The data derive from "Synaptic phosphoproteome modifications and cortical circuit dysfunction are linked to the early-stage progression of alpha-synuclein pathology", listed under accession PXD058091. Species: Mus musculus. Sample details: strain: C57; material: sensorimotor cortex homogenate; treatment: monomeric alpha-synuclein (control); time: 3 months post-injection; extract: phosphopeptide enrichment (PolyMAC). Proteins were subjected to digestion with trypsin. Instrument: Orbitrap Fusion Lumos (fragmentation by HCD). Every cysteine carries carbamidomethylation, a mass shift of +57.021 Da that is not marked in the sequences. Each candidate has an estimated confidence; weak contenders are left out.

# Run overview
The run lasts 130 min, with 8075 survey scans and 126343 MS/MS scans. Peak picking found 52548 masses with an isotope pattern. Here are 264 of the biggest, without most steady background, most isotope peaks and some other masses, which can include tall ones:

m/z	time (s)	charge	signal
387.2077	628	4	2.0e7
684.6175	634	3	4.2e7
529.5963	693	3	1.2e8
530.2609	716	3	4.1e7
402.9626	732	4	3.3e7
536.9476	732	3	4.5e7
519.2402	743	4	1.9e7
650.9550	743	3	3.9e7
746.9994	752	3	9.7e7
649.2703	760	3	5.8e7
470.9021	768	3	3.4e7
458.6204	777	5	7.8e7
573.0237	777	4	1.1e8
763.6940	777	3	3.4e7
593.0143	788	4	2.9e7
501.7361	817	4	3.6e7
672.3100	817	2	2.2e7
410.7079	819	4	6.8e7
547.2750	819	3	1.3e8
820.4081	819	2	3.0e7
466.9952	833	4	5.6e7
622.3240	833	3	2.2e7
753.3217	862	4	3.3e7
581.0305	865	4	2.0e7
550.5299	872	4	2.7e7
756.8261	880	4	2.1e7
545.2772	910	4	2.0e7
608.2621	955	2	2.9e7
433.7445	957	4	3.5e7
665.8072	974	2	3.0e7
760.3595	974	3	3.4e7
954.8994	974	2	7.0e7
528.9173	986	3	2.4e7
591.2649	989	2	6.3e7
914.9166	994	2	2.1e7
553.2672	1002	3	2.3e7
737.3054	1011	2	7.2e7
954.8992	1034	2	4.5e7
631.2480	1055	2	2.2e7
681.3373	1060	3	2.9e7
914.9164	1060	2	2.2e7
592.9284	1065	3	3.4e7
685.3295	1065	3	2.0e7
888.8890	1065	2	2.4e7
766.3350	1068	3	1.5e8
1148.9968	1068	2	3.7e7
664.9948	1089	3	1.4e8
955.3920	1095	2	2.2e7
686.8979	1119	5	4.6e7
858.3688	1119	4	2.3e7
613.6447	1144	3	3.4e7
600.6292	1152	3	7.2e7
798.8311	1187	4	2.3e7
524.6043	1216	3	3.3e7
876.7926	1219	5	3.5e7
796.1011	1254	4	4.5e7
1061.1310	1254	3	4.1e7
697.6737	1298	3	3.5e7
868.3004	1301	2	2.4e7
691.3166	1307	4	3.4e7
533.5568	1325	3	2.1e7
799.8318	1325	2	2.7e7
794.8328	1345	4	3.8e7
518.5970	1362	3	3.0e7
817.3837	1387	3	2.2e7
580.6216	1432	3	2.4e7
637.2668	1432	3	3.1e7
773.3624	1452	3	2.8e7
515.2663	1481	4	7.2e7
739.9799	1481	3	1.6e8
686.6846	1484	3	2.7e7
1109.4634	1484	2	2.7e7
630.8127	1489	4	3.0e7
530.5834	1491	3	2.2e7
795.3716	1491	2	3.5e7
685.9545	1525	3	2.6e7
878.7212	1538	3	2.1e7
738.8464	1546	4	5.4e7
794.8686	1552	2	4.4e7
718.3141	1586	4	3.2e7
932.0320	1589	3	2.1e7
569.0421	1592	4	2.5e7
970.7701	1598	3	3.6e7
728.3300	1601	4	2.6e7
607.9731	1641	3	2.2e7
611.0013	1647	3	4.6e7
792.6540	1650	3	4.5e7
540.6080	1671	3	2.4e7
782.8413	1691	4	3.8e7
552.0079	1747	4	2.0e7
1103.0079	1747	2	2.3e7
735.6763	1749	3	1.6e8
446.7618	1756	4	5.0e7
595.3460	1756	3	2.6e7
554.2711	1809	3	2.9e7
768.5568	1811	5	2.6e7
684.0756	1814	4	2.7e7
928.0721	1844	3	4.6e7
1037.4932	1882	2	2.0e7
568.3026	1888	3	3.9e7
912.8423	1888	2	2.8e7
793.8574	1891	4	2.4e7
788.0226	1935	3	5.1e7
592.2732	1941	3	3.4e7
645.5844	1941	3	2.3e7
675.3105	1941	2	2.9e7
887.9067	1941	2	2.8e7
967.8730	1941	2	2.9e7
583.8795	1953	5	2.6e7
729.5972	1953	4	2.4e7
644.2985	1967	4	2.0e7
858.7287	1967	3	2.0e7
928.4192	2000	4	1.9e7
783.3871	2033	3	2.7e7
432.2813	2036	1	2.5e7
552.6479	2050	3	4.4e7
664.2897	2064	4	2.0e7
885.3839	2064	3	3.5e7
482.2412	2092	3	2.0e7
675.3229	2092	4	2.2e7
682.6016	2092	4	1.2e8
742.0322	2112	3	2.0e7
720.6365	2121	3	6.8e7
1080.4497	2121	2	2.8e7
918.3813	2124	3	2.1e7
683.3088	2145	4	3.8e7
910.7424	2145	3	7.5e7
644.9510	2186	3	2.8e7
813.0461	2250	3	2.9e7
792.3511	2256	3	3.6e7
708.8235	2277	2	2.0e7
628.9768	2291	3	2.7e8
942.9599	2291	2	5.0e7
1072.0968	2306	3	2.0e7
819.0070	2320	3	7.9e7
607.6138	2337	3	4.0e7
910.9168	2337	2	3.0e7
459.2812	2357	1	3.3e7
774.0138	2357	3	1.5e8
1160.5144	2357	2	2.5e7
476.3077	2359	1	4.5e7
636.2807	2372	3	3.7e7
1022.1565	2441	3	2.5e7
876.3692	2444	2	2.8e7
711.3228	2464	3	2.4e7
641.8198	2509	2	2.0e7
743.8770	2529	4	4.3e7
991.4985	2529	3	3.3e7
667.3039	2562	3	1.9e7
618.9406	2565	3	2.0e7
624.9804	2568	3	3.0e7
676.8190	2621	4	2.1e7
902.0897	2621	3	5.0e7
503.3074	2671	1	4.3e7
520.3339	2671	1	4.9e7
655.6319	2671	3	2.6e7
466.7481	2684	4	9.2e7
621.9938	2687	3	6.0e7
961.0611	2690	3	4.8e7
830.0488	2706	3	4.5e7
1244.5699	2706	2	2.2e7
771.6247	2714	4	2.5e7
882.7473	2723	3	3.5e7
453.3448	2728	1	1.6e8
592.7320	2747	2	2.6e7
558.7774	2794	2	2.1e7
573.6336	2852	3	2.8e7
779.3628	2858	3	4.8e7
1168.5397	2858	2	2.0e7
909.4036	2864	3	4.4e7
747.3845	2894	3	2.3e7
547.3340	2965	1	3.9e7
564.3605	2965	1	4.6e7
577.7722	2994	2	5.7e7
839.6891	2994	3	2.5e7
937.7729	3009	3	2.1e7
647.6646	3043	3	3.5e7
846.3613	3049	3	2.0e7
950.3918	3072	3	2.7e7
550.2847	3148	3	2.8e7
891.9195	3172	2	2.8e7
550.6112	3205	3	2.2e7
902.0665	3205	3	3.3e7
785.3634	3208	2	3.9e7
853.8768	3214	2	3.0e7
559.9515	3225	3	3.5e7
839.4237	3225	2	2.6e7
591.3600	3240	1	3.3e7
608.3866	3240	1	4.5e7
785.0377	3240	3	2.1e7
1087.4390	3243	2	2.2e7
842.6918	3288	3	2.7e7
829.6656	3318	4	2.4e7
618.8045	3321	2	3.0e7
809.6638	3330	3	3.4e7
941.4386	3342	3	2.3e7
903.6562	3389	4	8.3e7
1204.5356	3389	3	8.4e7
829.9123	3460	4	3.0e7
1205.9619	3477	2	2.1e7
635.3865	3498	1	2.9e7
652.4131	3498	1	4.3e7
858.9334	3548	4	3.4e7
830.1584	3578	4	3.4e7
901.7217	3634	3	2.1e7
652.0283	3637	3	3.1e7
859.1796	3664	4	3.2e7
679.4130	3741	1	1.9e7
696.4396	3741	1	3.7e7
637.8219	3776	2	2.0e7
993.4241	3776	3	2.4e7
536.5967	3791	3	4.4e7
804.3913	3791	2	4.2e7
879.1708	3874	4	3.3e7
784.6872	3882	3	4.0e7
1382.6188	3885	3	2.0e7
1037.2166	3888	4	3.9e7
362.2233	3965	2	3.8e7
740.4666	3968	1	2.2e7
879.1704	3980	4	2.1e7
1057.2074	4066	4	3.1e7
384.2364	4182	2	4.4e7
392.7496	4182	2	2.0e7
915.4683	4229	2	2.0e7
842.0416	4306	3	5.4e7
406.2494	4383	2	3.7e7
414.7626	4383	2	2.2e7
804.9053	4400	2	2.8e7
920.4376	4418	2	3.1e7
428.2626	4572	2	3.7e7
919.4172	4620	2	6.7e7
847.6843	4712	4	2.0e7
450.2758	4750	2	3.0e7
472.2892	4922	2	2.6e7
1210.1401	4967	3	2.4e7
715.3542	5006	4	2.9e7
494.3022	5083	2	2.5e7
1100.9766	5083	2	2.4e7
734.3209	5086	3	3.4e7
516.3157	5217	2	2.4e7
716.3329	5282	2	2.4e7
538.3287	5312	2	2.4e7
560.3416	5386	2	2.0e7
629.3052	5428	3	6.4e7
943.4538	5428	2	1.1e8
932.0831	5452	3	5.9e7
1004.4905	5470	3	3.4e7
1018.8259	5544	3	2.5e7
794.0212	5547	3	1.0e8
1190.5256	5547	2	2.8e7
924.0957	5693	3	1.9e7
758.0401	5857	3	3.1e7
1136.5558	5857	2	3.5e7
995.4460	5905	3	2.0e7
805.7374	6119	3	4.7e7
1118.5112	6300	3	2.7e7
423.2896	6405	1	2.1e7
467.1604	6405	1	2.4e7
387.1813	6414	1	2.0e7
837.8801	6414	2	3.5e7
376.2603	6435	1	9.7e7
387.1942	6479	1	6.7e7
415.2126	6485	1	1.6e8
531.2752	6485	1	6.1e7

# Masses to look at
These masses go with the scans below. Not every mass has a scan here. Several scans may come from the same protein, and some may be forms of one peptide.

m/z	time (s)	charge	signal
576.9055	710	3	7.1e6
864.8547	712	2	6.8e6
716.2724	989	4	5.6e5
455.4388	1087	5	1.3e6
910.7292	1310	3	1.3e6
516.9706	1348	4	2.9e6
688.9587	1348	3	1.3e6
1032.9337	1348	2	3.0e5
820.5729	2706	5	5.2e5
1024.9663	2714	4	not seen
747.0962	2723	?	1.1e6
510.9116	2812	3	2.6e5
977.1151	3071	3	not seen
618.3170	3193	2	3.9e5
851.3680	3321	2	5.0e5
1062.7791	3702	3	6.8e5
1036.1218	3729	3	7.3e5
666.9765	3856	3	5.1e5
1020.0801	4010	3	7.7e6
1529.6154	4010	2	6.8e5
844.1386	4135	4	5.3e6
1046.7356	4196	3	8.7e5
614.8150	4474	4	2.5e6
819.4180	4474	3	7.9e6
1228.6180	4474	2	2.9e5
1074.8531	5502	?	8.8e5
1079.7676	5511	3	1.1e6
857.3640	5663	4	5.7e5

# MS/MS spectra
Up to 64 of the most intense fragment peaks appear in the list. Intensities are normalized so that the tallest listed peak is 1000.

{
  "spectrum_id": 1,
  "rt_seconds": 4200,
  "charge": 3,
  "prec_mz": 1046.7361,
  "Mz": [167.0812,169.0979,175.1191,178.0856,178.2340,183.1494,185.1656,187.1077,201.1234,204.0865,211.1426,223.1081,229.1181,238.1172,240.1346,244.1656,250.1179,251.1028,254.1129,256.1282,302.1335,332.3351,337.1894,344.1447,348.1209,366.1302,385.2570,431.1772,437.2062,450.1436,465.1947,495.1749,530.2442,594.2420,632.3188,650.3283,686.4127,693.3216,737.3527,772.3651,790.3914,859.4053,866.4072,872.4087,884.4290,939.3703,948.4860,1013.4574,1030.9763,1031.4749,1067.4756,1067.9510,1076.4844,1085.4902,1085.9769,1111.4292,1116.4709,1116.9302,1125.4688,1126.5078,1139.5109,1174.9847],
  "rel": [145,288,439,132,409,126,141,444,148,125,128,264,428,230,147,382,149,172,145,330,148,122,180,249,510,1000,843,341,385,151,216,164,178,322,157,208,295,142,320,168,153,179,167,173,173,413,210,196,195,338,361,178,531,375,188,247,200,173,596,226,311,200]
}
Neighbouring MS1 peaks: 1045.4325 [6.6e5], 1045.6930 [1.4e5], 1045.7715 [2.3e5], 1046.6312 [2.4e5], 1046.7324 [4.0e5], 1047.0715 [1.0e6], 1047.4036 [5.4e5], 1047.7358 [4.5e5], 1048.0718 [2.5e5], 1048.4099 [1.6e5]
Fragment annotation: y1+ = 175.1191, y3+ = 385.2570, y5+ = 632.3188, y7+ = 790.3914, b2+ = 251.1028, b3+ = 366.1302, b4+ = 465.1947, b5+ = 594.2420, y8-H3PO4+ = 859.4053, y8-H2O+ = 939.3703, y10-H2O+ = 1111.4292, b3-H2O+ = 348.1209, a2+ = 223.1081, a4+ = 437.2062, internal PAS-H2O = 238.1172, internal PAS = 256.1282, internal SDV = 302.1335, internal DVE = 344.1447, internal SDVE = 431.1772
Candidate: YSDVEVPASVTGHS(ph)FAS(ph)DGDS(ph)GTCSPLR
Confidence in the match: 0.25
Other possibilities: YSDVEVPAS(ph)VTGHSFAS(ph)DGDS(ph)GTCSPLR 0.20; YSDVEVPASVTGHSFAS(ph)DGDS(ph)GT(ph)CSPLR 0.10; YSDVEVPASVT(ph)GHSFAS(ph)DGDS(ph)GTCSPLR 0.10
The doubt is over which residue is modified.

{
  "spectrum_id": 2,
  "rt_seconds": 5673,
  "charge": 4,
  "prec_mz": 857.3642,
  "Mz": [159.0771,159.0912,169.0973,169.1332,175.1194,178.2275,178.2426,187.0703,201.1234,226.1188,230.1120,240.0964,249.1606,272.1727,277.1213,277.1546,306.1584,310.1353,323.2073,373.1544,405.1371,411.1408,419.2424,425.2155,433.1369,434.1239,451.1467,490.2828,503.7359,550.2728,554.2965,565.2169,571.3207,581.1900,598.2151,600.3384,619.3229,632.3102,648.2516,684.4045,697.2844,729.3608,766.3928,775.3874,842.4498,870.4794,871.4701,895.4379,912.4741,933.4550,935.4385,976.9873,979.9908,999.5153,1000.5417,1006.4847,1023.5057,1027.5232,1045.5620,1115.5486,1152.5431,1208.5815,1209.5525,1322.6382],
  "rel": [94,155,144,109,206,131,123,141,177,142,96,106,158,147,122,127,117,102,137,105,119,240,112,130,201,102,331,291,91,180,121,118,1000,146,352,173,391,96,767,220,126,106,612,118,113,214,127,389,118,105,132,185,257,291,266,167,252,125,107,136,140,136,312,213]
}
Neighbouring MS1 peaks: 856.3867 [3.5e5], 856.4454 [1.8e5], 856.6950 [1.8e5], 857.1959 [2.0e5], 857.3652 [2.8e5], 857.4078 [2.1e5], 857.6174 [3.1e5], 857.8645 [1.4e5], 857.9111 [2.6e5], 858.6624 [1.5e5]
Fragment annotation: y1+ = 175.1194, y2+ = 306.1584, y3+ = 419.2424, y4+ = 490.2828, y5+ = 619.3229, y6+ = 766.3928, y7+ = 895.4379, y8+ = 1023.5057, y9+ = 1152.5431, y10+ = 1209.5525, y11+ = 1322.6382, y16++ = 979.9908, b3+ = 411.1408, b5+ = 565.2169, y8-NH3+ = 1006.4847, y8-NH3++ = 503.7359, b6-H3PO4+ = 648.2516, b7-H3PO4++ = 373.1544, internal PAG = 226.1188, internal PPK = 323.2073, Imm-W = 159.0912
Candidate: SRS(ph)PGT(ph)PAGEGSGS(ph)PPKWQIGEQEFEALMR
Confidence in the match: 0.60
Other possibilities: S(ph)RSPGT(ph)PAGEGSGS(ph)PPKWQIGEQEFEALMR 0.15; SRS(ph)PGT(ph)PAGEGS(ph)GSPPKWQIGEQEFEALMR 0.15
The doubt is over which residue is modified.

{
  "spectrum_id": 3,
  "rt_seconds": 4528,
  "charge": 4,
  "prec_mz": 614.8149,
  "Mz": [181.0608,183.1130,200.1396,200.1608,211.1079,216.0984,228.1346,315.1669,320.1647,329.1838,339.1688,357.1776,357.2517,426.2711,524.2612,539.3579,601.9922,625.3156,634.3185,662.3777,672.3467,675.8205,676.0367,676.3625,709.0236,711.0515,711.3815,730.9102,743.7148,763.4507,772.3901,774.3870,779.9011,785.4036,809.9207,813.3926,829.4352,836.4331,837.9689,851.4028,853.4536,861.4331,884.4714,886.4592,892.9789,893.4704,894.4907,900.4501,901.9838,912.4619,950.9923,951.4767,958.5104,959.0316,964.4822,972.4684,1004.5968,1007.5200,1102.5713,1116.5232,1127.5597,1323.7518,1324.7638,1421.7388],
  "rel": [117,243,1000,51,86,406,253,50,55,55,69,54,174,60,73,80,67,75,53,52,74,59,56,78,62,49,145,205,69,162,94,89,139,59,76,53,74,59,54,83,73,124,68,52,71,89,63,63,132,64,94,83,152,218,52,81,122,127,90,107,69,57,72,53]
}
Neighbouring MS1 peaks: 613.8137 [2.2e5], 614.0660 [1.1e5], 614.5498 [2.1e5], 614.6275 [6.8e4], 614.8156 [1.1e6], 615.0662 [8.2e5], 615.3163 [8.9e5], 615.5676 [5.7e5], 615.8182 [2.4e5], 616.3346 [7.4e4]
Fragment annotation: y3+ = 357.2517, y4+ = 524.2612, y6+ = 774.3870, y7+ = 861.4331, y9+ = 1102.5713, y12+ = 1421.7388, y12++ = 711.3815, y13++ = 779.9011, y14++ = 829.4352, y15++ = 886.4592, y16++ = 950.9923, y16+++ = 634.3185, y17++ = 1007.5200, y19+++ = 743.7148, b2+ = 228.1346, b3+ = 315.1669, y4-H3PO4+ = 426.2711, y5-H3PO4+ = 539.3579, y7-H3PO4+ = 763.4507, y8-NH3+ = 972.4684, y9-H3PO4+ = 1004.5968, y12-H3PO4+ = 1323.7518, y12-H3PO4++ = 662.3777, y13-H3PO4++ = 730.9102, y16-H3PO4++ = 901.9838, b2-NH3+ = 211.1079, b17-NH3++ = 958.5104, a2+ = 200.1396, internal SQ = 216.0984, internal GYV = 320.1647, internal LSQ = 329.1838, internal IEN-H2O = 339.1688, internal IEN = 357.1776, y12-H3PO4+ M+1 = 1324.7638
Candidate: NLSQIENVHGYVLQSHIS(ph)PLK
Confidence in the match: 0.99

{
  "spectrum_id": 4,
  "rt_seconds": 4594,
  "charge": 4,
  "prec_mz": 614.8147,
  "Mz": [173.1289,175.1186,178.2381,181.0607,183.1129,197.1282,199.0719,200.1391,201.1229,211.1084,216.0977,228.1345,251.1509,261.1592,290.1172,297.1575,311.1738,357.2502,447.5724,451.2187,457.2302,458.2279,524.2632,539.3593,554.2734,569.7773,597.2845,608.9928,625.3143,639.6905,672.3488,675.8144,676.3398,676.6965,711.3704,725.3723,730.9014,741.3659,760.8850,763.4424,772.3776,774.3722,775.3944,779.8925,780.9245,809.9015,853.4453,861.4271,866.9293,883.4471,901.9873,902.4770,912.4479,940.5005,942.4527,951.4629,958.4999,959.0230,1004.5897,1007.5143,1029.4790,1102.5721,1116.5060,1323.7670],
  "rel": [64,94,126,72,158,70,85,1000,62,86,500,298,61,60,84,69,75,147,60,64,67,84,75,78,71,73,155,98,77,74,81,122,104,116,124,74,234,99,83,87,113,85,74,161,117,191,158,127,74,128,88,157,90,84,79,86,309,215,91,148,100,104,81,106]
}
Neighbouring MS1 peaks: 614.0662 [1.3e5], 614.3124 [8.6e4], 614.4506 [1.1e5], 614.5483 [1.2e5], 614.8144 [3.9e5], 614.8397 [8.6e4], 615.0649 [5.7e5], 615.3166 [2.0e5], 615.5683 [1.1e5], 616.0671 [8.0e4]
The same precursor as scan 3. The peaks in common include scan 3's b2+, y3+, y7+, y9+, y12++, y13++ and y17++.
Fragment annotation: y3+ = 357.2502, y7+ = 861.4271, y9+ = 1102.5721, y12++ = 711.3704, y13++ = 779.8925, y17++ = 1007.5143, b2+ = 228.1345, y5-H3PO4+ = 539.3593, y7-H3PO4+ = 763.4424, y9-H3PO4+ = 1004.5897, y13-H3PO4++ = 730.9014, y16-H3PO4++ = 901.9873, y16-NH3++ = 942.4527, b2-NH3+ = 211.1084, b3-H2O+ = 297.1575, b13-H2O++ = 725.3723, b17-NH3++ = 958.4999, a2+ = 200.1391, internal LS-CO = 173.1289, internal LS-H2O = 183.1129, internal LS = 201.1229, internal SQ = 216.0977, internal HI = 251.1509, internal SQIE = 458.2279
Candidate: NLSQIENVHGYVLQSHIS(ph)PLK
Confidence in the match: 0.85

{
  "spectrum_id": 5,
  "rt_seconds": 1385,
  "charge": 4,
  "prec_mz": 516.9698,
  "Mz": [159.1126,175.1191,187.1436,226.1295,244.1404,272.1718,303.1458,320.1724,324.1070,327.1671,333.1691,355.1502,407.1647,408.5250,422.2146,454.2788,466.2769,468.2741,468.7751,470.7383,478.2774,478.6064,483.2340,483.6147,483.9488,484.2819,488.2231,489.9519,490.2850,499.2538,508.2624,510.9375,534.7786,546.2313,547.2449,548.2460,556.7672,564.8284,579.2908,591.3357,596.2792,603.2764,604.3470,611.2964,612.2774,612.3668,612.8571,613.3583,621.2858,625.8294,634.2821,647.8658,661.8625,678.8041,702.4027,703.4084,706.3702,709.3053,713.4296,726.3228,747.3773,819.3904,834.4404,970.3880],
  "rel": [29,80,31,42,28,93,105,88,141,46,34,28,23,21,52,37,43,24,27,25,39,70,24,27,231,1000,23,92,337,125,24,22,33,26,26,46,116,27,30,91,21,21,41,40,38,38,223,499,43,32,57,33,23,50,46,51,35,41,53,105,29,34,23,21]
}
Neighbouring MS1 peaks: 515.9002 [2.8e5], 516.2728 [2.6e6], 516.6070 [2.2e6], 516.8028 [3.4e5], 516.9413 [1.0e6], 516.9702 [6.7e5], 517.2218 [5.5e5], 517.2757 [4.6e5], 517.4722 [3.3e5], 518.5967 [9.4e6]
Fragment annotation: y1+ = 175.1191, y2+ = 272.1718, y9++ = 548.2460, b2+ = 320.1724, b3+ = 483.2340, b4+ = 611.2964, b5+ = 726.3228, b7+ = 970.3880, y4-H3PO4+ = 454.2788, y5-H3PO4+ = 591.3357, y6-H3PO4+ = 706.3702, y7-H3PO4++ = 422.2146, y8-H3PO4++ = 470.7383, y9-H3PO4++ = 499.2538, y10-H3PO4++ = 556.7672, y11-H3PO4++ = 621.2858, y12-H3PO4++ = 678.8041, b2-NH3+ = 303.1458, b5-NH3+ = 709.3053, b5-NH3++ = 355.1502, internal DGPH = 407.1647
Candidate: YRYQDEDGPHDHS(ph)LPR
Confidence in the match: 0.99

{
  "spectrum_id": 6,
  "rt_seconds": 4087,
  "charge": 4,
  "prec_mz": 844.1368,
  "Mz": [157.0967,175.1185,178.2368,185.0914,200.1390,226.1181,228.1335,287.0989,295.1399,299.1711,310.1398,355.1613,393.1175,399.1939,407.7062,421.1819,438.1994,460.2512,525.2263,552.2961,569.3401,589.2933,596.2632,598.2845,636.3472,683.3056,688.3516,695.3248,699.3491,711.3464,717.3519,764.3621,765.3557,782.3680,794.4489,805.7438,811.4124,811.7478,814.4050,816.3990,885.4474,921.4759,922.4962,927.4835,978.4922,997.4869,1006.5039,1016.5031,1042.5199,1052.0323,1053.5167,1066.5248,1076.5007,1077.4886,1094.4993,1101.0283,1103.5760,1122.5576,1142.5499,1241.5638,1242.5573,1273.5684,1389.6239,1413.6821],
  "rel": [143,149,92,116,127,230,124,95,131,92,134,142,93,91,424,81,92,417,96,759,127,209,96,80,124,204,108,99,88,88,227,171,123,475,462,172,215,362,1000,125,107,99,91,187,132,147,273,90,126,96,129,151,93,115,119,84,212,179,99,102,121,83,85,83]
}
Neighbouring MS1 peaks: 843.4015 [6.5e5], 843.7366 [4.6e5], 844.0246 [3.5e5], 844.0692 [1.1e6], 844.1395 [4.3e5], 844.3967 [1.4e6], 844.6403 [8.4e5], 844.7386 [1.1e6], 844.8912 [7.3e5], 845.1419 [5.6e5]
Fragment annotation: y1+ = 175.1185, y4+ = 460.2512, y5+ = 589.2933, y6+ = 717.3519, y7+ = 814.4050, y7++ = 407.7062, y8+ = 927.4835, y9+ = 1042.5199, y12+ = 1413.6821, b2+ = 185.0914, b5+ = 525.2263, b7+ = 683.3056, b8+ = 782.3680, b11+ = 1094.4993, y6-H2O+ = 699.3491, y7-NH3++ = 399.1939, b8-H2O+ = 764.3621, b11-H2O+ = 1076.5007, b11-NH3+ = 1077.4886, a2+ = 157.0967, internal PQ = 226.1181, internal PPD = 310.1398, internal PQE = 355.1613, internal PPDQ = 438.1994, internal PPDQSA = 596.2632, internal PDQSAV = 598.2845
Candidate: SPPDQSAVPNTPPS(ph)T(ph)PVKLEEDLPQEPTSR
Confidence in the match: 0.75
Other possibilities: SPPDQSAVPNT(ph)PPST(ph)PVKLEEDLPQEPTSR 0.10; SPPDQSAVPNT(ph)PPS(ph)TPVKLEEDLPQEPTSR 0.05
The doubt is over which residue is modified.

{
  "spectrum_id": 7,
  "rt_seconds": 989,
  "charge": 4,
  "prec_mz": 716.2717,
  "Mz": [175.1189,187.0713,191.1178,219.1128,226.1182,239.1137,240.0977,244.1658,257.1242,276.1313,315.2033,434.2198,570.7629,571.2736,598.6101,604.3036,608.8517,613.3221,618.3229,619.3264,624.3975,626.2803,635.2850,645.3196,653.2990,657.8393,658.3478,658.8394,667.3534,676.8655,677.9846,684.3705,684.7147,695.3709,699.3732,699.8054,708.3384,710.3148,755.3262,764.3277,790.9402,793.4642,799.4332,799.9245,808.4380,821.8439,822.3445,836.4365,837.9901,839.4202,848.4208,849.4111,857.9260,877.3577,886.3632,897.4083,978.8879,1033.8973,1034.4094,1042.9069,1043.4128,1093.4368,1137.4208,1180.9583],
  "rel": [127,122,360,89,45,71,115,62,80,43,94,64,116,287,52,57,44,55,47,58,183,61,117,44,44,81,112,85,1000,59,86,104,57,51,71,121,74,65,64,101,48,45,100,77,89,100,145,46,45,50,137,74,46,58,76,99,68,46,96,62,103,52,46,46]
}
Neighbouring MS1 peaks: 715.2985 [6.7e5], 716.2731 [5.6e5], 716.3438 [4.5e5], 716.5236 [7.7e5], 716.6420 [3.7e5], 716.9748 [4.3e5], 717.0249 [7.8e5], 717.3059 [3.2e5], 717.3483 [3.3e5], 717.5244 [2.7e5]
Fragment annotation: y1+ = 175.1189, y3+ = 434.2198, y4+ = 571.2736, y5+ = 699.3732, y6+ = 836.4365, y9++ = 570.7629, y10++ = 635.2850, y11++ = 699.8054, y12++ = 764.3277, y13++ = 821.8439, y14++ = 886.3632, b2+ = 219.1128, y10-H2O++ = 626.2803, y12-H2O++ = 755.3262, y14-H2O++ = 877.3577, y17-H3PO4++ = 1042.9069, y18-H3PO4++ = 1093.4368, a2+ = 191.1178, y13++ M+1 = 822.3445, y17-H3PO4++ M+1 = 1043.4128
Candidate: AFGESSTES(ph)DEDEEEGCSHKHCVR
Confidence in the match: 0.80
Other possibilities: AFGESST(ph)ESDEDEEEGCSHKHCVR 0.10
The doubt is over which residue is modified.

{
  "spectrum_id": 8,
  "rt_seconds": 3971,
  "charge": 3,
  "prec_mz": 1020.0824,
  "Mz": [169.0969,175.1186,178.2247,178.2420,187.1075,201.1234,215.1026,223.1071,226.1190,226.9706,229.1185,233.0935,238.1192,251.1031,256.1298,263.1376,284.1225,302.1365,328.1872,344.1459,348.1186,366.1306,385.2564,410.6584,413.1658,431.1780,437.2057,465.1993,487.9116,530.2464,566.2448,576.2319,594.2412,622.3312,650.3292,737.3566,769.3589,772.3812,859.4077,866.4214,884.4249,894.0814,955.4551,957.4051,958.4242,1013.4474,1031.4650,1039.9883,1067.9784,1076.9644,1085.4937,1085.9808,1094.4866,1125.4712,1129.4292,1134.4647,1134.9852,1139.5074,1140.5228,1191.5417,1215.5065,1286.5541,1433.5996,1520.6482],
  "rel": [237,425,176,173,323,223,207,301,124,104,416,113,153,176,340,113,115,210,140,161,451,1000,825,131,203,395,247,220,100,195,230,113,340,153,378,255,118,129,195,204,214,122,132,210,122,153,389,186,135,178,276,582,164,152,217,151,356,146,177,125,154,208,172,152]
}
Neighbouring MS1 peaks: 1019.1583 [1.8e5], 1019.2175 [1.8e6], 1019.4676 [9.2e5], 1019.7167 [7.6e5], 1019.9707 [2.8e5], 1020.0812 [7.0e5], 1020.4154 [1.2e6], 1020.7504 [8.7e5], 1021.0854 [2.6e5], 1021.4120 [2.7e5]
Fragment annotation: y1+ = 175.1186, y3+ = 385.2564, y10+ = 1129.4292, b2+ = 251.1031, b3+ = 366.1306, b4+ = 465.1993, b5+ = 594.2412, y7-H3PO4+ = 772.3812, y8-H3PO4+ = 859.4077, y10-H3PO4+ = 1031.4650, y22-H3PO4++ = 1134.4647, b2-H2O+ = 233.0935, b3-H2O+ = 348.1186, b5-H2O+ = 576.2319, a2+ = 223.1071, a4+ = 437.2057, a5+ = 566.2448, internal PAS-H2O = 238.1192, internal PAS = 256.1298, internal SDV-H2O = 284.1225, internal SDV = 302.1365, internal VEV = 328.1872, internal DVE = 344.1459, internal SDVE = 431.1780
Candidate: YSDVEVPASVTGHSFAS(ph)DGDSGTCS(ph)PLR
Confidence in the match: 0.55
Other possibilities: YSDVEVPASVTGHS(ph)FASDGDSGTCS(ph)PLR 0.10; YSDVEVPASVTGHSFAS(ph)DGDSGT(ph)CSPLR 0.10; YSDVEVPAS(ph)VTGHSFASDGDSGTCS(ph)PLR 0.05
The doubt is over which residue is modified.

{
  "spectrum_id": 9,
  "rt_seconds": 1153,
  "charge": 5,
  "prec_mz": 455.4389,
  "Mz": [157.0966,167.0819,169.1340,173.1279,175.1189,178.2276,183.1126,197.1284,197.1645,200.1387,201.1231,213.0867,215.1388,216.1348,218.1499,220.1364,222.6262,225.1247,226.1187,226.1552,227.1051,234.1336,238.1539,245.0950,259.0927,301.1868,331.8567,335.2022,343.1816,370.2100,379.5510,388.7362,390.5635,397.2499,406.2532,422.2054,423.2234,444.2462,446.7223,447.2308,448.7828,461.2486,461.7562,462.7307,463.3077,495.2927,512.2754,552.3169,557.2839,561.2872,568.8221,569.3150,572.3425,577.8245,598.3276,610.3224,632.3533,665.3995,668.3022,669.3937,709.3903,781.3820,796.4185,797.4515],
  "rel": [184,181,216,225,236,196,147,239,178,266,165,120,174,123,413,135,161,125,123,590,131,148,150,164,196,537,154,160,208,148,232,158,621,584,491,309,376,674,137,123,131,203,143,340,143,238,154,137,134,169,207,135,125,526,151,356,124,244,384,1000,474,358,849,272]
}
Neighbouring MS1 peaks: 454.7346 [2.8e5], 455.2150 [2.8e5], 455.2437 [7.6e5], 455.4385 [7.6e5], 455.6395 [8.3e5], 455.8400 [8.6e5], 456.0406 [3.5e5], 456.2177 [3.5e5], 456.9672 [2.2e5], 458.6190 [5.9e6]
Fragment annotation: y2+ = 218.1499, y4+ = 444.2462, y4++ = 222.6262, y5+ = 572.3425, y6+ = 669.3937, y6++ = 335.2022, y8++ = 448.7828, y10++ = 577.8245, b2+ = 200.1387, y2-NH3+ = 201.1231, y10-H2O++ = 568.8221, y10-NH3++ = 569.3150, b2-NH3+ = 183.1126
Candidate: AKSPM(ox)PKS(ph)PVEEVKPKPEAK
Confidence in the match: 0.50
Other possibilities: AKS(ph)PM(ox)PKSPVEEVKPKPEAK 0.40
The doubt is over which residue is modified.

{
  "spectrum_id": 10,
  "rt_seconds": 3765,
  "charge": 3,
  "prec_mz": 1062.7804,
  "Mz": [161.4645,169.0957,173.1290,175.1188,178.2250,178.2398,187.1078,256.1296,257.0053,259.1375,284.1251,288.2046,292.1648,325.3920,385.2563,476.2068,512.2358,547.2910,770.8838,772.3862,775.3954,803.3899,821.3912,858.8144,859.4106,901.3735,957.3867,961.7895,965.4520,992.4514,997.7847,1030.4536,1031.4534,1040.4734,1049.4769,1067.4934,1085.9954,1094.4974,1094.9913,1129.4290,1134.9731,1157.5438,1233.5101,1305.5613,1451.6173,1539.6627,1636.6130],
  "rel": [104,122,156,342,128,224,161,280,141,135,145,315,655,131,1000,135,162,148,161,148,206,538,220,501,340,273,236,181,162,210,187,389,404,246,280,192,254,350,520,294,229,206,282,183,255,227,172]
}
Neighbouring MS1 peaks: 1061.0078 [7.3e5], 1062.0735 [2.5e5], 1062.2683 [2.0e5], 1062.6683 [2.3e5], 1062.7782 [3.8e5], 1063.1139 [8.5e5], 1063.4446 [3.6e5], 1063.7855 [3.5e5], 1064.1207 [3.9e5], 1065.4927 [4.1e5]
Fragment annotation: y1+ = 175.1188, y2+ = 288.2046, y3+ = 385.2563, y8+ = 957.3867, y10+ = 1129.4290, y15+ = 1636.6130, b2+ = 292.1648, b7+ = 901.3735, y7-H3PO4+ = 772.3862, y8-H3PO4+ = 859.4106, y10-H3PO4+ = 1031.4534, y12-H3PO4+ = 1233.5101, y14-H3PO4+ = 1451.6173, y22-H3PO4++ = 1094.4974, y22-NH3++ = 1134.9731, b4-H3PO4+ = 476.2068, b7-H3PO4+ = 803.3899, internal PA = 169.0957, internal SV = 187.1078, internal PAS = 256.1296, y22-H3PO4++ M+1 = 1094.9913
Candidate: KYS(ph)DVEVPASVTGHSFASDGDSGTCS(ph)PLR
Confidence in the match: 0.80
Other possibilities: KYS(ph)DVEVPASVTGHSFASDGDSGT(ph)CSPLR 0.05
The doubt is over which residue is modified.

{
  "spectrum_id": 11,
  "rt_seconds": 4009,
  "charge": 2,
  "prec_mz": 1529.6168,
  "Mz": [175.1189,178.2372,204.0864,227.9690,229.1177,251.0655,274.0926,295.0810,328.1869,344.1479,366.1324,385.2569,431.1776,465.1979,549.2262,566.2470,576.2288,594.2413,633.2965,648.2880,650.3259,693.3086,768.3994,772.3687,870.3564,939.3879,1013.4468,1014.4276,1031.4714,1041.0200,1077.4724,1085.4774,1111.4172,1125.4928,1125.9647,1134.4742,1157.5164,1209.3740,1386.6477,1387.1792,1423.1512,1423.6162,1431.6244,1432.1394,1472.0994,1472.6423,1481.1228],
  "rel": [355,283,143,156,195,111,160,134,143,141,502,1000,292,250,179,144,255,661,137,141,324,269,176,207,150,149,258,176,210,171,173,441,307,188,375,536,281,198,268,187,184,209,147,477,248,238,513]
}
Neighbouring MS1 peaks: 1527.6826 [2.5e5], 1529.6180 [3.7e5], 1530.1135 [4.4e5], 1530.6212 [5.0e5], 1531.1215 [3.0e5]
Fragment annotation: y1+ = 175.1189, y3+ = 385.2569, y7+ = 870.3564, b3+ = 366.1324, b4+ = 465.1979, b5+ = 594.2413, b6+ = 693.3086, y10-H3PO4+ = 1111.4172, y22-H3PO4++ = 1134.4742, b5-H2O+ = 576.2288, a5+ = 566.2470, internal VEV = 328.1869, internal DVE = 344.1479, internal SDVE = 431.1776
Candidate: YSDVEVPASVTGHSFASDGDS(ph)GTCS(ph)PLR
Confidence in the match: 0.75

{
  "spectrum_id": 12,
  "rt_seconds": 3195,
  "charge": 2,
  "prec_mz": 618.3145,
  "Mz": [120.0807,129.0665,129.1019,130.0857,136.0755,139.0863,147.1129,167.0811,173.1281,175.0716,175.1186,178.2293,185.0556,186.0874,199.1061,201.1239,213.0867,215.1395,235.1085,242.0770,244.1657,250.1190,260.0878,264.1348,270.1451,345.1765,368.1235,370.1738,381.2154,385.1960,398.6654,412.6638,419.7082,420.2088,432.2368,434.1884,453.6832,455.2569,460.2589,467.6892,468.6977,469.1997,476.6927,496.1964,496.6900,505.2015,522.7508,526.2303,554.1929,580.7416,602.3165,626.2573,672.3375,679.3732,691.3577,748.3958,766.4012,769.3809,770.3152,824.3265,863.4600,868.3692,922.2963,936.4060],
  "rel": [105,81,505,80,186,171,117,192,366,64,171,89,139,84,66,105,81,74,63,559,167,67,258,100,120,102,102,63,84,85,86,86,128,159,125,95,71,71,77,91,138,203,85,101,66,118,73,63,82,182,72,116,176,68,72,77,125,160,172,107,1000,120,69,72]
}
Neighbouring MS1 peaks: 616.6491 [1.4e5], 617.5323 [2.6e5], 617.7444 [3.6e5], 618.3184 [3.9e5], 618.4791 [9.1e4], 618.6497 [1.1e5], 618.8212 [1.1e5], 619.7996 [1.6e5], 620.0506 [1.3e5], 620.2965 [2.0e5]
Fragment annotation: y1+ = 147.1129, y3+ = 381.2154, y6+ = 679.3732, y7+ = 766.4012, y8+ = 863.4600, y8++ = 432.2368, b3+ = 260.0878, y1-H2O+ = 129.1019, y1-NH3+ = 130.0857, y7-H2O+ = 748.3958, b2-H2O+ = 185.0556, b3-H2O+ = 242.0770, a2+ = 175.0716, internal PSQG = 370.1738, Imm-F = 120.0807
Candidate: DSGLPSQGLSFK
Confidence in the match: 0.90

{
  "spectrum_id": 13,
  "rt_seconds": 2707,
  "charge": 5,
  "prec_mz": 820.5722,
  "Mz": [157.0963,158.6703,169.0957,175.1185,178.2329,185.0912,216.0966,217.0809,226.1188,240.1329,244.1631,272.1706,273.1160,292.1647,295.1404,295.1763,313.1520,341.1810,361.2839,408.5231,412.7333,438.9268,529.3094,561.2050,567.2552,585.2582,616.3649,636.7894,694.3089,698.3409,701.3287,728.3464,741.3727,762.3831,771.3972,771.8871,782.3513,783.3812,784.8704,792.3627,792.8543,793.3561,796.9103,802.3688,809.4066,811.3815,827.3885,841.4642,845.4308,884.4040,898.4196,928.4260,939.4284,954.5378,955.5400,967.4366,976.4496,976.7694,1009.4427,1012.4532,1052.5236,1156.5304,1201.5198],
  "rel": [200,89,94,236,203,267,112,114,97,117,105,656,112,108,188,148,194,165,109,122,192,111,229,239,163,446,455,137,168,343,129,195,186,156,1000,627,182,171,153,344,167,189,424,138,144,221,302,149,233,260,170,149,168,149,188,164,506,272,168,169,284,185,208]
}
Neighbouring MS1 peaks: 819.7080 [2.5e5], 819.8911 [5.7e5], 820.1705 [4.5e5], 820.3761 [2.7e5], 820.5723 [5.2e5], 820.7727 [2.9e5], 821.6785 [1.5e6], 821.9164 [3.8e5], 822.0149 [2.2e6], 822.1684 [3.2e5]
Fragment annotation: y1+ = 175.1185, y2+ = 272.1706, y7+ = 845.4308, y27+++ = 976.7694, b2+ = 185.0912, b4+ = 313.1520, b7+ = 585.2582, b8+ = 698.3409, b9+ = 827.3885, b10+ = 898.4196, y11-H3PO4+ = 1201.5198, y12-H3PO4++ = 636.7894, y13-H3PO4++ = 694.3089, y15-H3PO4++ = 792.3627, y17-H3PO4++ = 884.4040, y19-H3PO4++ = 976.4496, b4-H2O+ = 295.1404, b7-H2O+ = 567.2552, b11-H2O+ = 967.4366, b24-NH3++ = 1156.5304, a2+ = 157.0963, internal SQ = 216.0966, internal PGA = 226.1188, internal SGQ = 273.1160, internal YK = 292.1647
Candidate: SPGASGQLEASSPSQGSVEYKPSPSPVDAGDS(ph)DHEGHIPR picked at isotope +2
Confidence in the match: 0.90

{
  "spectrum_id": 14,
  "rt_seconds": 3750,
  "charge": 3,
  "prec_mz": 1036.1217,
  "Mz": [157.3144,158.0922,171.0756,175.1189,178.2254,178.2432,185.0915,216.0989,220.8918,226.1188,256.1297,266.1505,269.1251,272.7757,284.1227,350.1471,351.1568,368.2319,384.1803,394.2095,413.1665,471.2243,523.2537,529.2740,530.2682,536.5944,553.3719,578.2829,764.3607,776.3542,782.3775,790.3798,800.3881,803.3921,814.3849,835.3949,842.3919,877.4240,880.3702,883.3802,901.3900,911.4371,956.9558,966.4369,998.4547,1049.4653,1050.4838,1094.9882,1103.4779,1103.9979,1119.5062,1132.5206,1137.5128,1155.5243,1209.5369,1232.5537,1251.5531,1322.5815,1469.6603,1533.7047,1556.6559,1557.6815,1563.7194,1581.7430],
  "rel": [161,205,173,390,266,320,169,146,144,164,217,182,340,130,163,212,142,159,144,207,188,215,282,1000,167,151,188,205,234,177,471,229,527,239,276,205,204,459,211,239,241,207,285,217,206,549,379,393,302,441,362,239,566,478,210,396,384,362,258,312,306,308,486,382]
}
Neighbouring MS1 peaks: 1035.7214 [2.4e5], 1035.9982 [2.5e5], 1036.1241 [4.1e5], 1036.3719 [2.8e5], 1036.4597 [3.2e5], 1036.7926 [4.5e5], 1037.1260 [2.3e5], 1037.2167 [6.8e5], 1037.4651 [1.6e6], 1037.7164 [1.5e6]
Fragment annotation: y1+ = 175.1189, y7+ = 790.3798, y8+ = 877.4240, y10+ = 1049.4653, y13+ = 1322.5815, y14+ = 1469.6603, y15+ = 1556.6559, y22++ = 1103.4779, y1-NH3+ = 158.0922, y3-NH3+ = 368.2319, y22-NH3++ = 1094.9882, b7-H3PO4+ = 803.3921, internal PAS = 256.1297
Candidate: KYS(ph)DVEVPASVTGHSFASDGDSGTCSPLR
Confidence in the match: 0.80

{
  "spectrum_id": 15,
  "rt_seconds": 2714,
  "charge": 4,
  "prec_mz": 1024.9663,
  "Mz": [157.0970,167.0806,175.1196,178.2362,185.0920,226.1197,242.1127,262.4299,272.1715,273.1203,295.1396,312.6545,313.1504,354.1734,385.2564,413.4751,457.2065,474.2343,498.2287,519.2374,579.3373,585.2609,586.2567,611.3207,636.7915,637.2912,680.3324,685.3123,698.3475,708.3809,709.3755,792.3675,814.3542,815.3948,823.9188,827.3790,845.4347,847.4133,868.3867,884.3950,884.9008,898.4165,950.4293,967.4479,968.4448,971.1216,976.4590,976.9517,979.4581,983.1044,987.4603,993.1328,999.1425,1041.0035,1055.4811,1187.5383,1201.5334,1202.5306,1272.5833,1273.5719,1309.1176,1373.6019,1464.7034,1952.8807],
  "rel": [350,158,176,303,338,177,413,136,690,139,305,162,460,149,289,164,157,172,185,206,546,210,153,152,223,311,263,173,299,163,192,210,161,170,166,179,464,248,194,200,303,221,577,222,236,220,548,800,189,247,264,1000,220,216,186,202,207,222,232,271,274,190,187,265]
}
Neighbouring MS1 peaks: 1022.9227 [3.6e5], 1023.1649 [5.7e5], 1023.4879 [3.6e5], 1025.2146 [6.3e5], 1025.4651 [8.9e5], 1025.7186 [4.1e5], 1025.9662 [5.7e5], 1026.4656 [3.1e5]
Fragment annotation: y1+ = 175.1196, y2+ = 272.1715, y3+ = 385.2564, y5+ = 579.3373, y6+ = 708.3809, y7+ = 845.4347, b2+ = 185.0920, b3+ = 242.1127, b4+ = 313.1504, b6+ = 457.2065, b7+ = 585.2609, b8+ = 698.3475, b9+ = 827.3790, b10+ = 898.4165, y11-H3PO4+ = 1201.5334, y12-H3PO4+ = 1272.5833, y12-H3PO4++ = 636.7915, y15-H3PO4++ = 792.3675, y17-H3PO4++ = 884.3950, y19-H3PO4++ = 976.4590, b2-H2O+ = 167.0806, b4-H2O+ = 295.1396, b8-H2O+ = 680.3324, b11-H2O+ = 967.4479, b11-NH3+ = 968.4448, b12-NH3+ = 1055.4811, b39-H2O++ = 1952.8807, a2+ = 157.0970, internal PGA = 226.1197, internal SGQ = 273.1203, internal PGASGQ = 498.2287, y12-H3PO4++ M+1 = 637.2912, y17-H3PO4++ M+1 = 884.9008, y11-H3PO4+ M+1 = 1202.5306
Candidate: SPGASGQLEASSPSQGSVEYKPSPSPVDAGDS(ph)DHEGHIPR
Confidence in the match: 0.90

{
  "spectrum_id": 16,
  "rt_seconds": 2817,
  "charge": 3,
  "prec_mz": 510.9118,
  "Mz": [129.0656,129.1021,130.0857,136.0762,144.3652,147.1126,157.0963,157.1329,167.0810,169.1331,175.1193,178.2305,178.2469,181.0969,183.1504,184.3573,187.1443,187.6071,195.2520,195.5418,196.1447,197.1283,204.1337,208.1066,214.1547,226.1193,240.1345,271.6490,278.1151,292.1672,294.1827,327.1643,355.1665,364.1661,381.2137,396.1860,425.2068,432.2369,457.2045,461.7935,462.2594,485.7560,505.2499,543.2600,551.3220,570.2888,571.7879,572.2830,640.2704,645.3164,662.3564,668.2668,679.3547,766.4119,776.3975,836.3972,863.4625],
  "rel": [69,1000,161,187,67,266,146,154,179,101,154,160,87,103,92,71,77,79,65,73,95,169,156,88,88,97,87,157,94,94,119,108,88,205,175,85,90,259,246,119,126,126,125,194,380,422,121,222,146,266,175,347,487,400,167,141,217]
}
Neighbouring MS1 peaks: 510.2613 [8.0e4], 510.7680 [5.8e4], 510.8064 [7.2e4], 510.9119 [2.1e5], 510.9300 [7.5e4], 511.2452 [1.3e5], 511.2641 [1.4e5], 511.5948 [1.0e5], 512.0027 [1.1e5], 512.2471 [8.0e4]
Relative to scan 12, this peptide measures about 295.10 Da heavier. The peaks in common include scan 12's y1+, y3+, y7+, y8+ and y8++.
Fragment annotation: y1+ = 147.1126, y2+ = 294.1827, y3+ = 381.2137, y5+ = 551.3220, y7+ = 766.4119, y8+ = 863.4625, y8++ = 432.2369, b6+ = 668.2668, y1-H2O+ = 129.1021, y1-NH3+ = 130.0857, y6-NH3+ = 662.3564, b5-H3PO4+ = 457.2045, b6-H3PO4+ = 570.2888, a6+ = 640.2704
Candidate: S(ph)KDSGLPSQGLSFK
Confidence in the match: 0.55
Other possibilities: SKDS(ph)GLPSQGLSFK 0.40
The doubt is over which residue is modified.

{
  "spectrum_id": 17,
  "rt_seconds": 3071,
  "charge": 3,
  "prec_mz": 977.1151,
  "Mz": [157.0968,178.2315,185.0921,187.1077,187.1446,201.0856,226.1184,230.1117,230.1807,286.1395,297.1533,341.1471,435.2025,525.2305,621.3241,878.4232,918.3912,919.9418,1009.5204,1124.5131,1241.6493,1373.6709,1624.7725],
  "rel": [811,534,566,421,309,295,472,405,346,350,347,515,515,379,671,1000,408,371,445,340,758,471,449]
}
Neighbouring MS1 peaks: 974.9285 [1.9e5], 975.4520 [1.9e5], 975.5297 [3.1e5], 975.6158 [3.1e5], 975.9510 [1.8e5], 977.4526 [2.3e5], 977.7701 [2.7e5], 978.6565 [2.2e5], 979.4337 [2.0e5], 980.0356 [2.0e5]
Fragment annotation: y4+ = 435.2025, y13+ = 1373.6709, b2+ = 185.0921, b5+ = 525.2305, a2+ = 157.0968, internal PST = 286.1395, internal PDQ = 341.1471
Candidate: SPPDQSAVPNT(ph)PPSTPVKLEEAGDGCAK
Confidence in the match: 0.55

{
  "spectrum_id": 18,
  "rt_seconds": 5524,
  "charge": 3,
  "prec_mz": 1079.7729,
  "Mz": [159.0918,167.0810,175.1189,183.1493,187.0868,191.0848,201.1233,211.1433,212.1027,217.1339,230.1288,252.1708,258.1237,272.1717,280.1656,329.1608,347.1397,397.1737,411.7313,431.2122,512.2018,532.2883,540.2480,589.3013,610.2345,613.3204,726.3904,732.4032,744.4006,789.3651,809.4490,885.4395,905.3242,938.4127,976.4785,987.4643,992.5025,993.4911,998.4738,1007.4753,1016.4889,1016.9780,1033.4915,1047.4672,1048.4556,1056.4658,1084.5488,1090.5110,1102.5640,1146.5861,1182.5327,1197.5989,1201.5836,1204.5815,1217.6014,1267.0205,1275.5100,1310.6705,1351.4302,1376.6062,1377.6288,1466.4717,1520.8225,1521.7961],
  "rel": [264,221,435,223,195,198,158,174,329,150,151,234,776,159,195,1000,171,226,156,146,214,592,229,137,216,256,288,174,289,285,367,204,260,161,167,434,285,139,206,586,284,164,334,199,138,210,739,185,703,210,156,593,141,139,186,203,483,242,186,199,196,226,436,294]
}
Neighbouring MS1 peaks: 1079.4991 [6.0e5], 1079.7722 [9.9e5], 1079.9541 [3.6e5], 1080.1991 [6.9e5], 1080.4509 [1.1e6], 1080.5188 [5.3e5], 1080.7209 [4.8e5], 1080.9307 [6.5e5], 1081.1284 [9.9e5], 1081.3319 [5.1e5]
Fragment annotation: y1+ = 175.1189, y6+ = 744.4006, y9+ = 1102.5640, y10+ = 1217.6014, b2+ = 258.1237, b3+ = 329.1608, y6-H2O+ = 726.3904, y9-H2O+ = 1084.5488, y22-H3PO4++ = 1275.5100, a2+ = 230.1288, Imm-W = 159.0918
Candidate: AWALFPPS(ph)DDYDDTDDDDPFNPQESKR picked at isotope +1
Confidence in the match: 0.30
Other possibilities: AWALFPPSDDYDDTDDDDPFNPQES(ph)KR picked at isotope +1 0.30; AWALFPPSDDYDDT(ph)DDDDPFNPQESKR picked at isotope +1 0.25
The doubt is over which residue is modified.

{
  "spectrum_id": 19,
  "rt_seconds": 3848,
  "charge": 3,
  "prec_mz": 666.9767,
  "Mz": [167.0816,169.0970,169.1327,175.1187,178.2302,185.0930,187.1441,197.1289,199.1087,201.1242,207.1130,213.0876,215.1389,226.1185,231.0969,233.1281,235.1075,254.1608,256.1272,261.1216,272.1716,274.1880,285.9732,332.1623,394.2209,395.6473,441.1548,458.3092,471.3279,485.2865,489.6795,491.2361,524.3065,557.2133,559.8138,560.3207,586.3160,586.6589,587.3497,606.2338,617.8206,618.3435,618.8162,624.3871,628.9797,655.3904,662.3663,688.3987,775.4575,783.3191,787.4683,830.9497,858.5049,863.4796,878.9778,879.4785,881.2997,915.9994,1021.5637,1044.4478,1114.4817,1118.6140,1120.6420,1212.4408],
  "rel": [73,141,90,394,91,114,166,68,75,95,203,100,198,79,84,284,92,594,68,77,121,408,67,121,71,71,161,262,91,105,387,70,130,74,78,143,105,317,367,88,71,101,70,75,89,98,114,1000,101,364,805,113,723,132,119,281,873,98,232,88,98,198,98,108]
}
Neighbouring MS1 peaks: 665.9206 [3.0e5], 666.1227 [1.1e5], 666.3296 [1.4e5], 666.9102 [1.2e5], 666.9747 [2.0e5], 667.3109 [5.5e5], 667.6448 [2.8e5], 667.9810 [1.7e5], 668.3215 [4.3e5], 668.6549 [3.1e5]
Fragment annotation: y1+ = 175.1187, y2+ = 274.1880, y4+ = 458.3092, y5+ = 587.3497, y6+ = 688.3987, y7+ = 787.4683, y8+ = 858.5049, y9+ = 1021.5637, y10+ = 1118.6140, y10++ = 559.8138, b2+ = 254.1608, b5+ = 606.2338, b7+ = 881.2997, b7++ = 441.1548, b8++ = 489.6795, b10+ = 1212.4408, b4-H3PO4+ = 394.2209, b7-H3PO4+ = 783.3191, b10-H3PO4+ = 1114.4817, internal DP-CO = 185.0930, internal VT = 201.1242, internal YA-CO = 207.1130, internal DP = 213.0876, internal TE = 231.0969, internal PY-CO = 233.1281, internal YA = 235.1075, internal PY = 261.1216, internal PYA = 332.1623
Candidate: RPS(ph)ANCDPYAVTEAIVR
Confidence in the match: 0.99

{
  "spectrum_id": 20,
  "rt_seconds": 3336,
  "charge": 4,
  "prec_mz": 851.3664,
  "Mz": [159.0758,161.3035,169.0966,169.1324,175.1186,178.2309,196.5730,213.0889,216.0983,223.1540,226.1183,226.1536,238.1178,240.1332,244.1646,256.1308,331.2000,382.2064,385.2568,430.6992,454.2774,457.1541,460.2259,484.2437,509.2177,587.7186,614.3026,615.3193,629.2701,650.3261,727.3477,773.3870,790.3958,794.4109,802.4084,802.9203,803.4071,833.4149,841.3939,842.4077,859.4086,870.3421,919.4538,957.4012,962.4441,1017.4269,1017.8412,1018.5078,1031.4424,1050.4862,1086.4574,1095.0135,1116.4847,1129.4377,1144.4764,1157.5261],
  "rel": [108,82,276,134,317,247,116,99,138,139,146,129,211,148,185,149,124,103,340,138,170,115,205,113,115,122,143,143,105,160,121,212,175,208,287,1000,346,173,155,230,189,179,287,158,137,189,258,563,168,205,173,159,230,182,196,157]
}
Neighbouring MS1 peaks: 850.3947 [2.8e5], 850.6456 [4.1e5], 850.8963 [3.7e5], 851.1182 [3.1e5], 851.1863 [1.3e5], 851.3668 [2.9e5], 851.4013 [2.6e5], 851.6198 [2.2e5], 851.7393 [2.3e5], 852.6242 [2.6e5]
Fragment annotation: y1+ = 175.1186, y3+ = 385.2568, y7+ = 870.3421, y8+ = 957.4012, y10+ = 1129.4377, b8+ = 1017.4269, b8++ = 509.2177, b9+ = 1116.4847, y4-H3PO4+ = 454.2774, y5-H3PO4+ = 614.3026, y8-H3PO4+ = 859.4086, y10-H3PO4+ = 1031.4424, y21-NH3++ = 1086.4574, b7-H3PO4+ = 790.3958, b8-H3PO4+ = 919.4538, b8-H3PO4++ = 460.2259, b9-H3PO4+ = 1018.5078, b13-NH3++ = 727.3477, internal PAS-H2O = 238.1178, internal PAS = 256.1308
Candidate: S(ph)KKYSDVEVPASVTGHSFASDGDSGTCS(ph)PLR picked at isotope +1
Confidence in the match: 0.45
Other possibilities: SKKYS(ph)DVEVPASVTGHSFASDGDSGTCS(ph)PLR picked at isotope +1 0.45
The doubt is over which residue is modified.

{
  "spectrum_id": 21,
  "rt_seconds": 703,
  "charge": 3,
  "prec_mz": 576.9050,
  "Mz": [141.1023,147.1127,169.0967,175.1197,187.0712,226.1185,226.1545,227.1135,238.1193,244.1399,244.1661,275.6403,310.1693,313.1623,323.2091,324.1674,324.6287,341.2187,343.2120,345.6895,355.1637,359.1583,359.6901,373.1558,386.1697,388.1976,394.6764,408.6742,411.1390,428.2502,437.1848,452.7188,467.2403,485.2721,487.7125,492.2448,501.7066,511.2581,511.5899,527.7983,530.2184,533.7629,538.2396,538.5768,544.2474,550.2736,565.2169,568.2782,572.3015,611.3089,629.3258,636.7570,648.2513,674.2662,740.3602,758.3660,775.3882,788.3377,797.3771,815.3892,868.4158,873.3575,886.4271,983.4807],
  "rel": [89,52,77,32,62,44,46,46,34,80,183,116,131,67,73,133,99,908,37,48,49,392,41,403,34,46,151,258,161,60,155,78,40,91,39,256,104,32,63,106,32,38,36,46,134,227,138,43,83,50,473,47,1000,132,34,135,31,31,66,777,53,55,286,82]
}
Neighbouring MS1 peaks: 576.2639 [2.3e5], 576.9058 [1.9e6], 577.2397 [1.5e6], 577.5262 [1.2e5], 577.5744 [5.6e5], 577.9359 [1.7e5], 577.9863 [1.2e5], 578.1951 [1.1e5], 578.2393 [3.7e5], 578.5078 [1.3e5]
Fragment annotation: y1+ = 147.1127, y2+ = 244.1661, y3+ = 341.2187, y4+ = 428.2502, y5+ = 485.2721, y6+ = 572.3015, y7+ = 629.3258, y8+ = 758.3660, y9+ = 815.3892, y10+ = 886.4271, y11+ = 983.4807, y11++ = 492.2448, b2+ = 244.1399, b3+ = 411.1390, b5+ = 565.2169, y2-H2O+ = 226.1545, y3-H2O+ = 323.2091, y7-H2O+ = 611.3089, y8-H2O+ = 740.3602, y9-H2O+ = 797.3771, y10-H2O+ = 868.4158, y12-H3PO4++ = 533.7629, b2-NH3+ = 227.1135, b3-H3PO4+ = 313.1623, b5-H3PO4+ = 467.2403, b6-H3PO4+ = 648.2513, b6-H3PO4++ = 324.6287, b7-H3PO4++ = 373.1558, b8-H3PO4++ = 408.6742, b9-H3PO4+ = 873.3575, b9-H3PO4++ = 437.1848, b10-H3PO4++ = 501.7066, b11-H3PO4++ = 530.2184, prec-H3PO4+++ = 544.2474, internal PA-CO = 141.1023, internal PA = 169.0967, internal GE = 187.0712, internal PAG = 226.1185, internal PAGE = 355.1637
Candidate: SRS(ph)PGT(ph)PAGEGSGSPPK
Confidence in the match: 0.95

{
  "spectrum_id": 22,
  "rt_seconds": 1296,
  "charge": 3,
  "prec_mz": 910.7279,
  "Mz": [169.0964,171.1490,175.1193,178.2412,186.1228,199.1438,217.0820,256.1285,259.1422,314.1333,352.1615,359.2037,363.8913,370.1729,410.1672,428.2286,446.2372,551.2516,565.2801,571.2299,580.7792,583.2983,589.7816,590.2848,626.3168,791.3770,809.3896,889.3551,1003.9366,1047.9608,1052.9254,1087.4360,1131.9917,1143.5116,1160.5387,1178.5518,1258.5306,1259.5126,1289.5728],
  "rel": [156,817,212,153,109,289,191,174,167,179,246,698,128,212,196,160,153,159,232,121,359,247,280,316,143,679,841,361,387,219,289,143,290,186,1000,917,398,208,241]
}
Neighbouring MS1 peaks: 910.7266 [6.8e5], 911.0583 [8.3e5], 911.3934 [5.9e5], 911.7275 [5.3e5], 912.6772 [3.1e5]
Fragment annotation: y1+ = 175.1193, y3+ = 359.2037, y7+ = 889.3551, y11+ = 1258.5306, y19++ = 1052.9254, b2+ = 199.1438, y4-H3PO4+ = 428.2286, y5-H3PO4+ = 565.2801, y7-H3PO4+ = 791.3770, y11-H3PO4+ = 1160.5387, y11-H3PO4++ = 580.7792, y19-H3PO4++ = 1003.9366, a2+ = 171.1490, internal PA = 169.0964, internal SE = 217.0820, internal PAS = 256.1285, internal PSE = 314.1333, internal PGSQ = 370.1729
Candidate: VVNGPASPSESTSEEPGSQPEHS(ph)PSR picked at isotope +1
Confidence in the match: 0.80
Other possibilities: VVNGPASPSESTSEEPGS(ph)QPEHSPSR picked at isotope +1 0.05
The doubt is over which residue is modified.

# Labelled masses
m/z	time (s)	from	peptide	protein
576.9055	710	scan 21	SRS(ph)PGT(ph)PAGEGSGSPPK	Add1
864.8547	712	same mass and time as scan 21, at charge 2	SRS(ph)PGT(ph)PAGEGSGSPPK	Add1
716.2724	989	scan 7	AFGESSTES(ph)DEDEEEGCSHKHCVR (site uncertain)	Ppp1r11
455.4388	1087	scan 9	AKSPM(ox)PKS(ph)PVEEVKPKPEAK (site uncertain)	Nefm
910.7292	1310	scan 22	VVNGPASPSESTSEEPGSQPEHS(ph)PSR picked at isotope +1 (site uncertain)	Kndc1
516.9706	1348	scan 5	YRYQDEDGPHDHS(ph)LPR	Dlg2
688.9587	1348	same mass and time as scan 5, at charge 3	YRYQDEDGPHDHS(ph)LPR	Dlg2
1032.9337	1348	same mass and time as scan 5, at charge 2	YRYQDEDGPHDHS(ph)LPR	Dlg2
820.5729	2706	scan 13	SPGASGQLEASSPSQGSVEYKPSPSPVDAGDS(ph)DHEGHIPR picked at isotope +2	Kndc1
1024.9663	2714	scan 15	SPGASGQLEASSPSQGSVEYKPSPSPVDAGDS(ph)DHEGHIPR	Kndc1
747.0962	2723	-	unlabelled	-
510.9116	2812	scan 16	S(ph)KDSGLPSQGLSFK (site uncertain)	Dlg2
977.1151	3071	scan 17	SPPDQSAVPNT(ph)PPSTPVKLEEAGDGCAK (uncertain)	a variant or close relative of Add1, if the peptide is right
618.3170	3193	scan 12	DSGLPSQGLSFK	Dlg2
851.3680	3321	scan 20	S(ph)KKYSDVEVPASVTGHSFASDGDSGTCS(ph)PLR picked at isotope +1 (site uncertain)	Add1
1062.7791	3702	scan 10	KYS(ph)DVEVPASVTGHSFASDGDSGTCS(ph)PLR (site uncertain)	Add1
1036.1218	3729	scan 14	KYS(ph)DVEVPASVTGHSFASDGDSGTCSPLR (uncertain)	Add1, if the peptide is right
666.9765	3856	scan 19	RPS(ph)ANCDPYAVTEAIVR	Glul
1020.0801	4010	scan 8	YSDVEVPASVTGHSFAS(ph)DGDSGTCS(ph)PLR (uncertain)	Add1, if the peptide is right
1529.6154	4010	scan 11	YSDVEVPASVTGHSFASDGDS(ph)GTCS(ph)PLR (uncertain)	Add1, if the peptide is right
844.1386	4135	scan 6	SPPDQSAVPNTPPS(ph)T(ph)PVKLEEDLPQEPTSR (site uncertain)	Add1
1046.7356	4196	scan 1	YSDVEVPASVTGHS(ph)FAS(ph)DGDS(ph)GTCSPLR (only a guess)	Add1, if the peptide is right
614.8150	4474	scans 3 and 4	NLSQIENVHGYVLQSHIS(ph)PLK	Dlg2
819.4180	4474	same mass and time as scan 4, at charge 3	NLSQIENVHGYVLQSHIS(ph)PLK	Dlg2
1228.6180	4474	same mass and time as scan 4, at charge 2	NLSQIENVHGYVLQSHIS(ph)PLK	Dlg2
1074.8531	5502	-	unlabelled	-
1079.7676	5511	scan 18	AWALFPPS(ph)DDYDDTDDDDPFNPQESKR picked at isotope +1 (site uncertain)	Ttyh1
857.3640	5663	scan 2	SRS(ph)PGT(ph)PAGEGSGS(ph)PPKWQIGEQEFEALMR (site uncertain)	Add1

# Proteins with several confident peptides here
- Scans 2, 6, 10, 20 and 21: 5 peptides of Alpha-adducin (Add1, Q9QYC0). These scans cover residues 353-382, 404-434 and 600-629 of its 735 residues. Scans 1, 8, 11, 14 and 17 may belong here too.
- Scans 3, 4, 5, 12 and 16: 4 peptides of Disks large homolog 2 (Dlg2, Q91XM9). These scans cover residues 16-31, 48-68 and 550-563 of its 852 residues.
- Scans 13, 15 and 22: 2 peptides of Kinase non-catalytic C-lobe domain-containing protein 1 (Kndc1, Q0KK55). These scans cover residues 396-435 and 945-970 of its 1742 residues.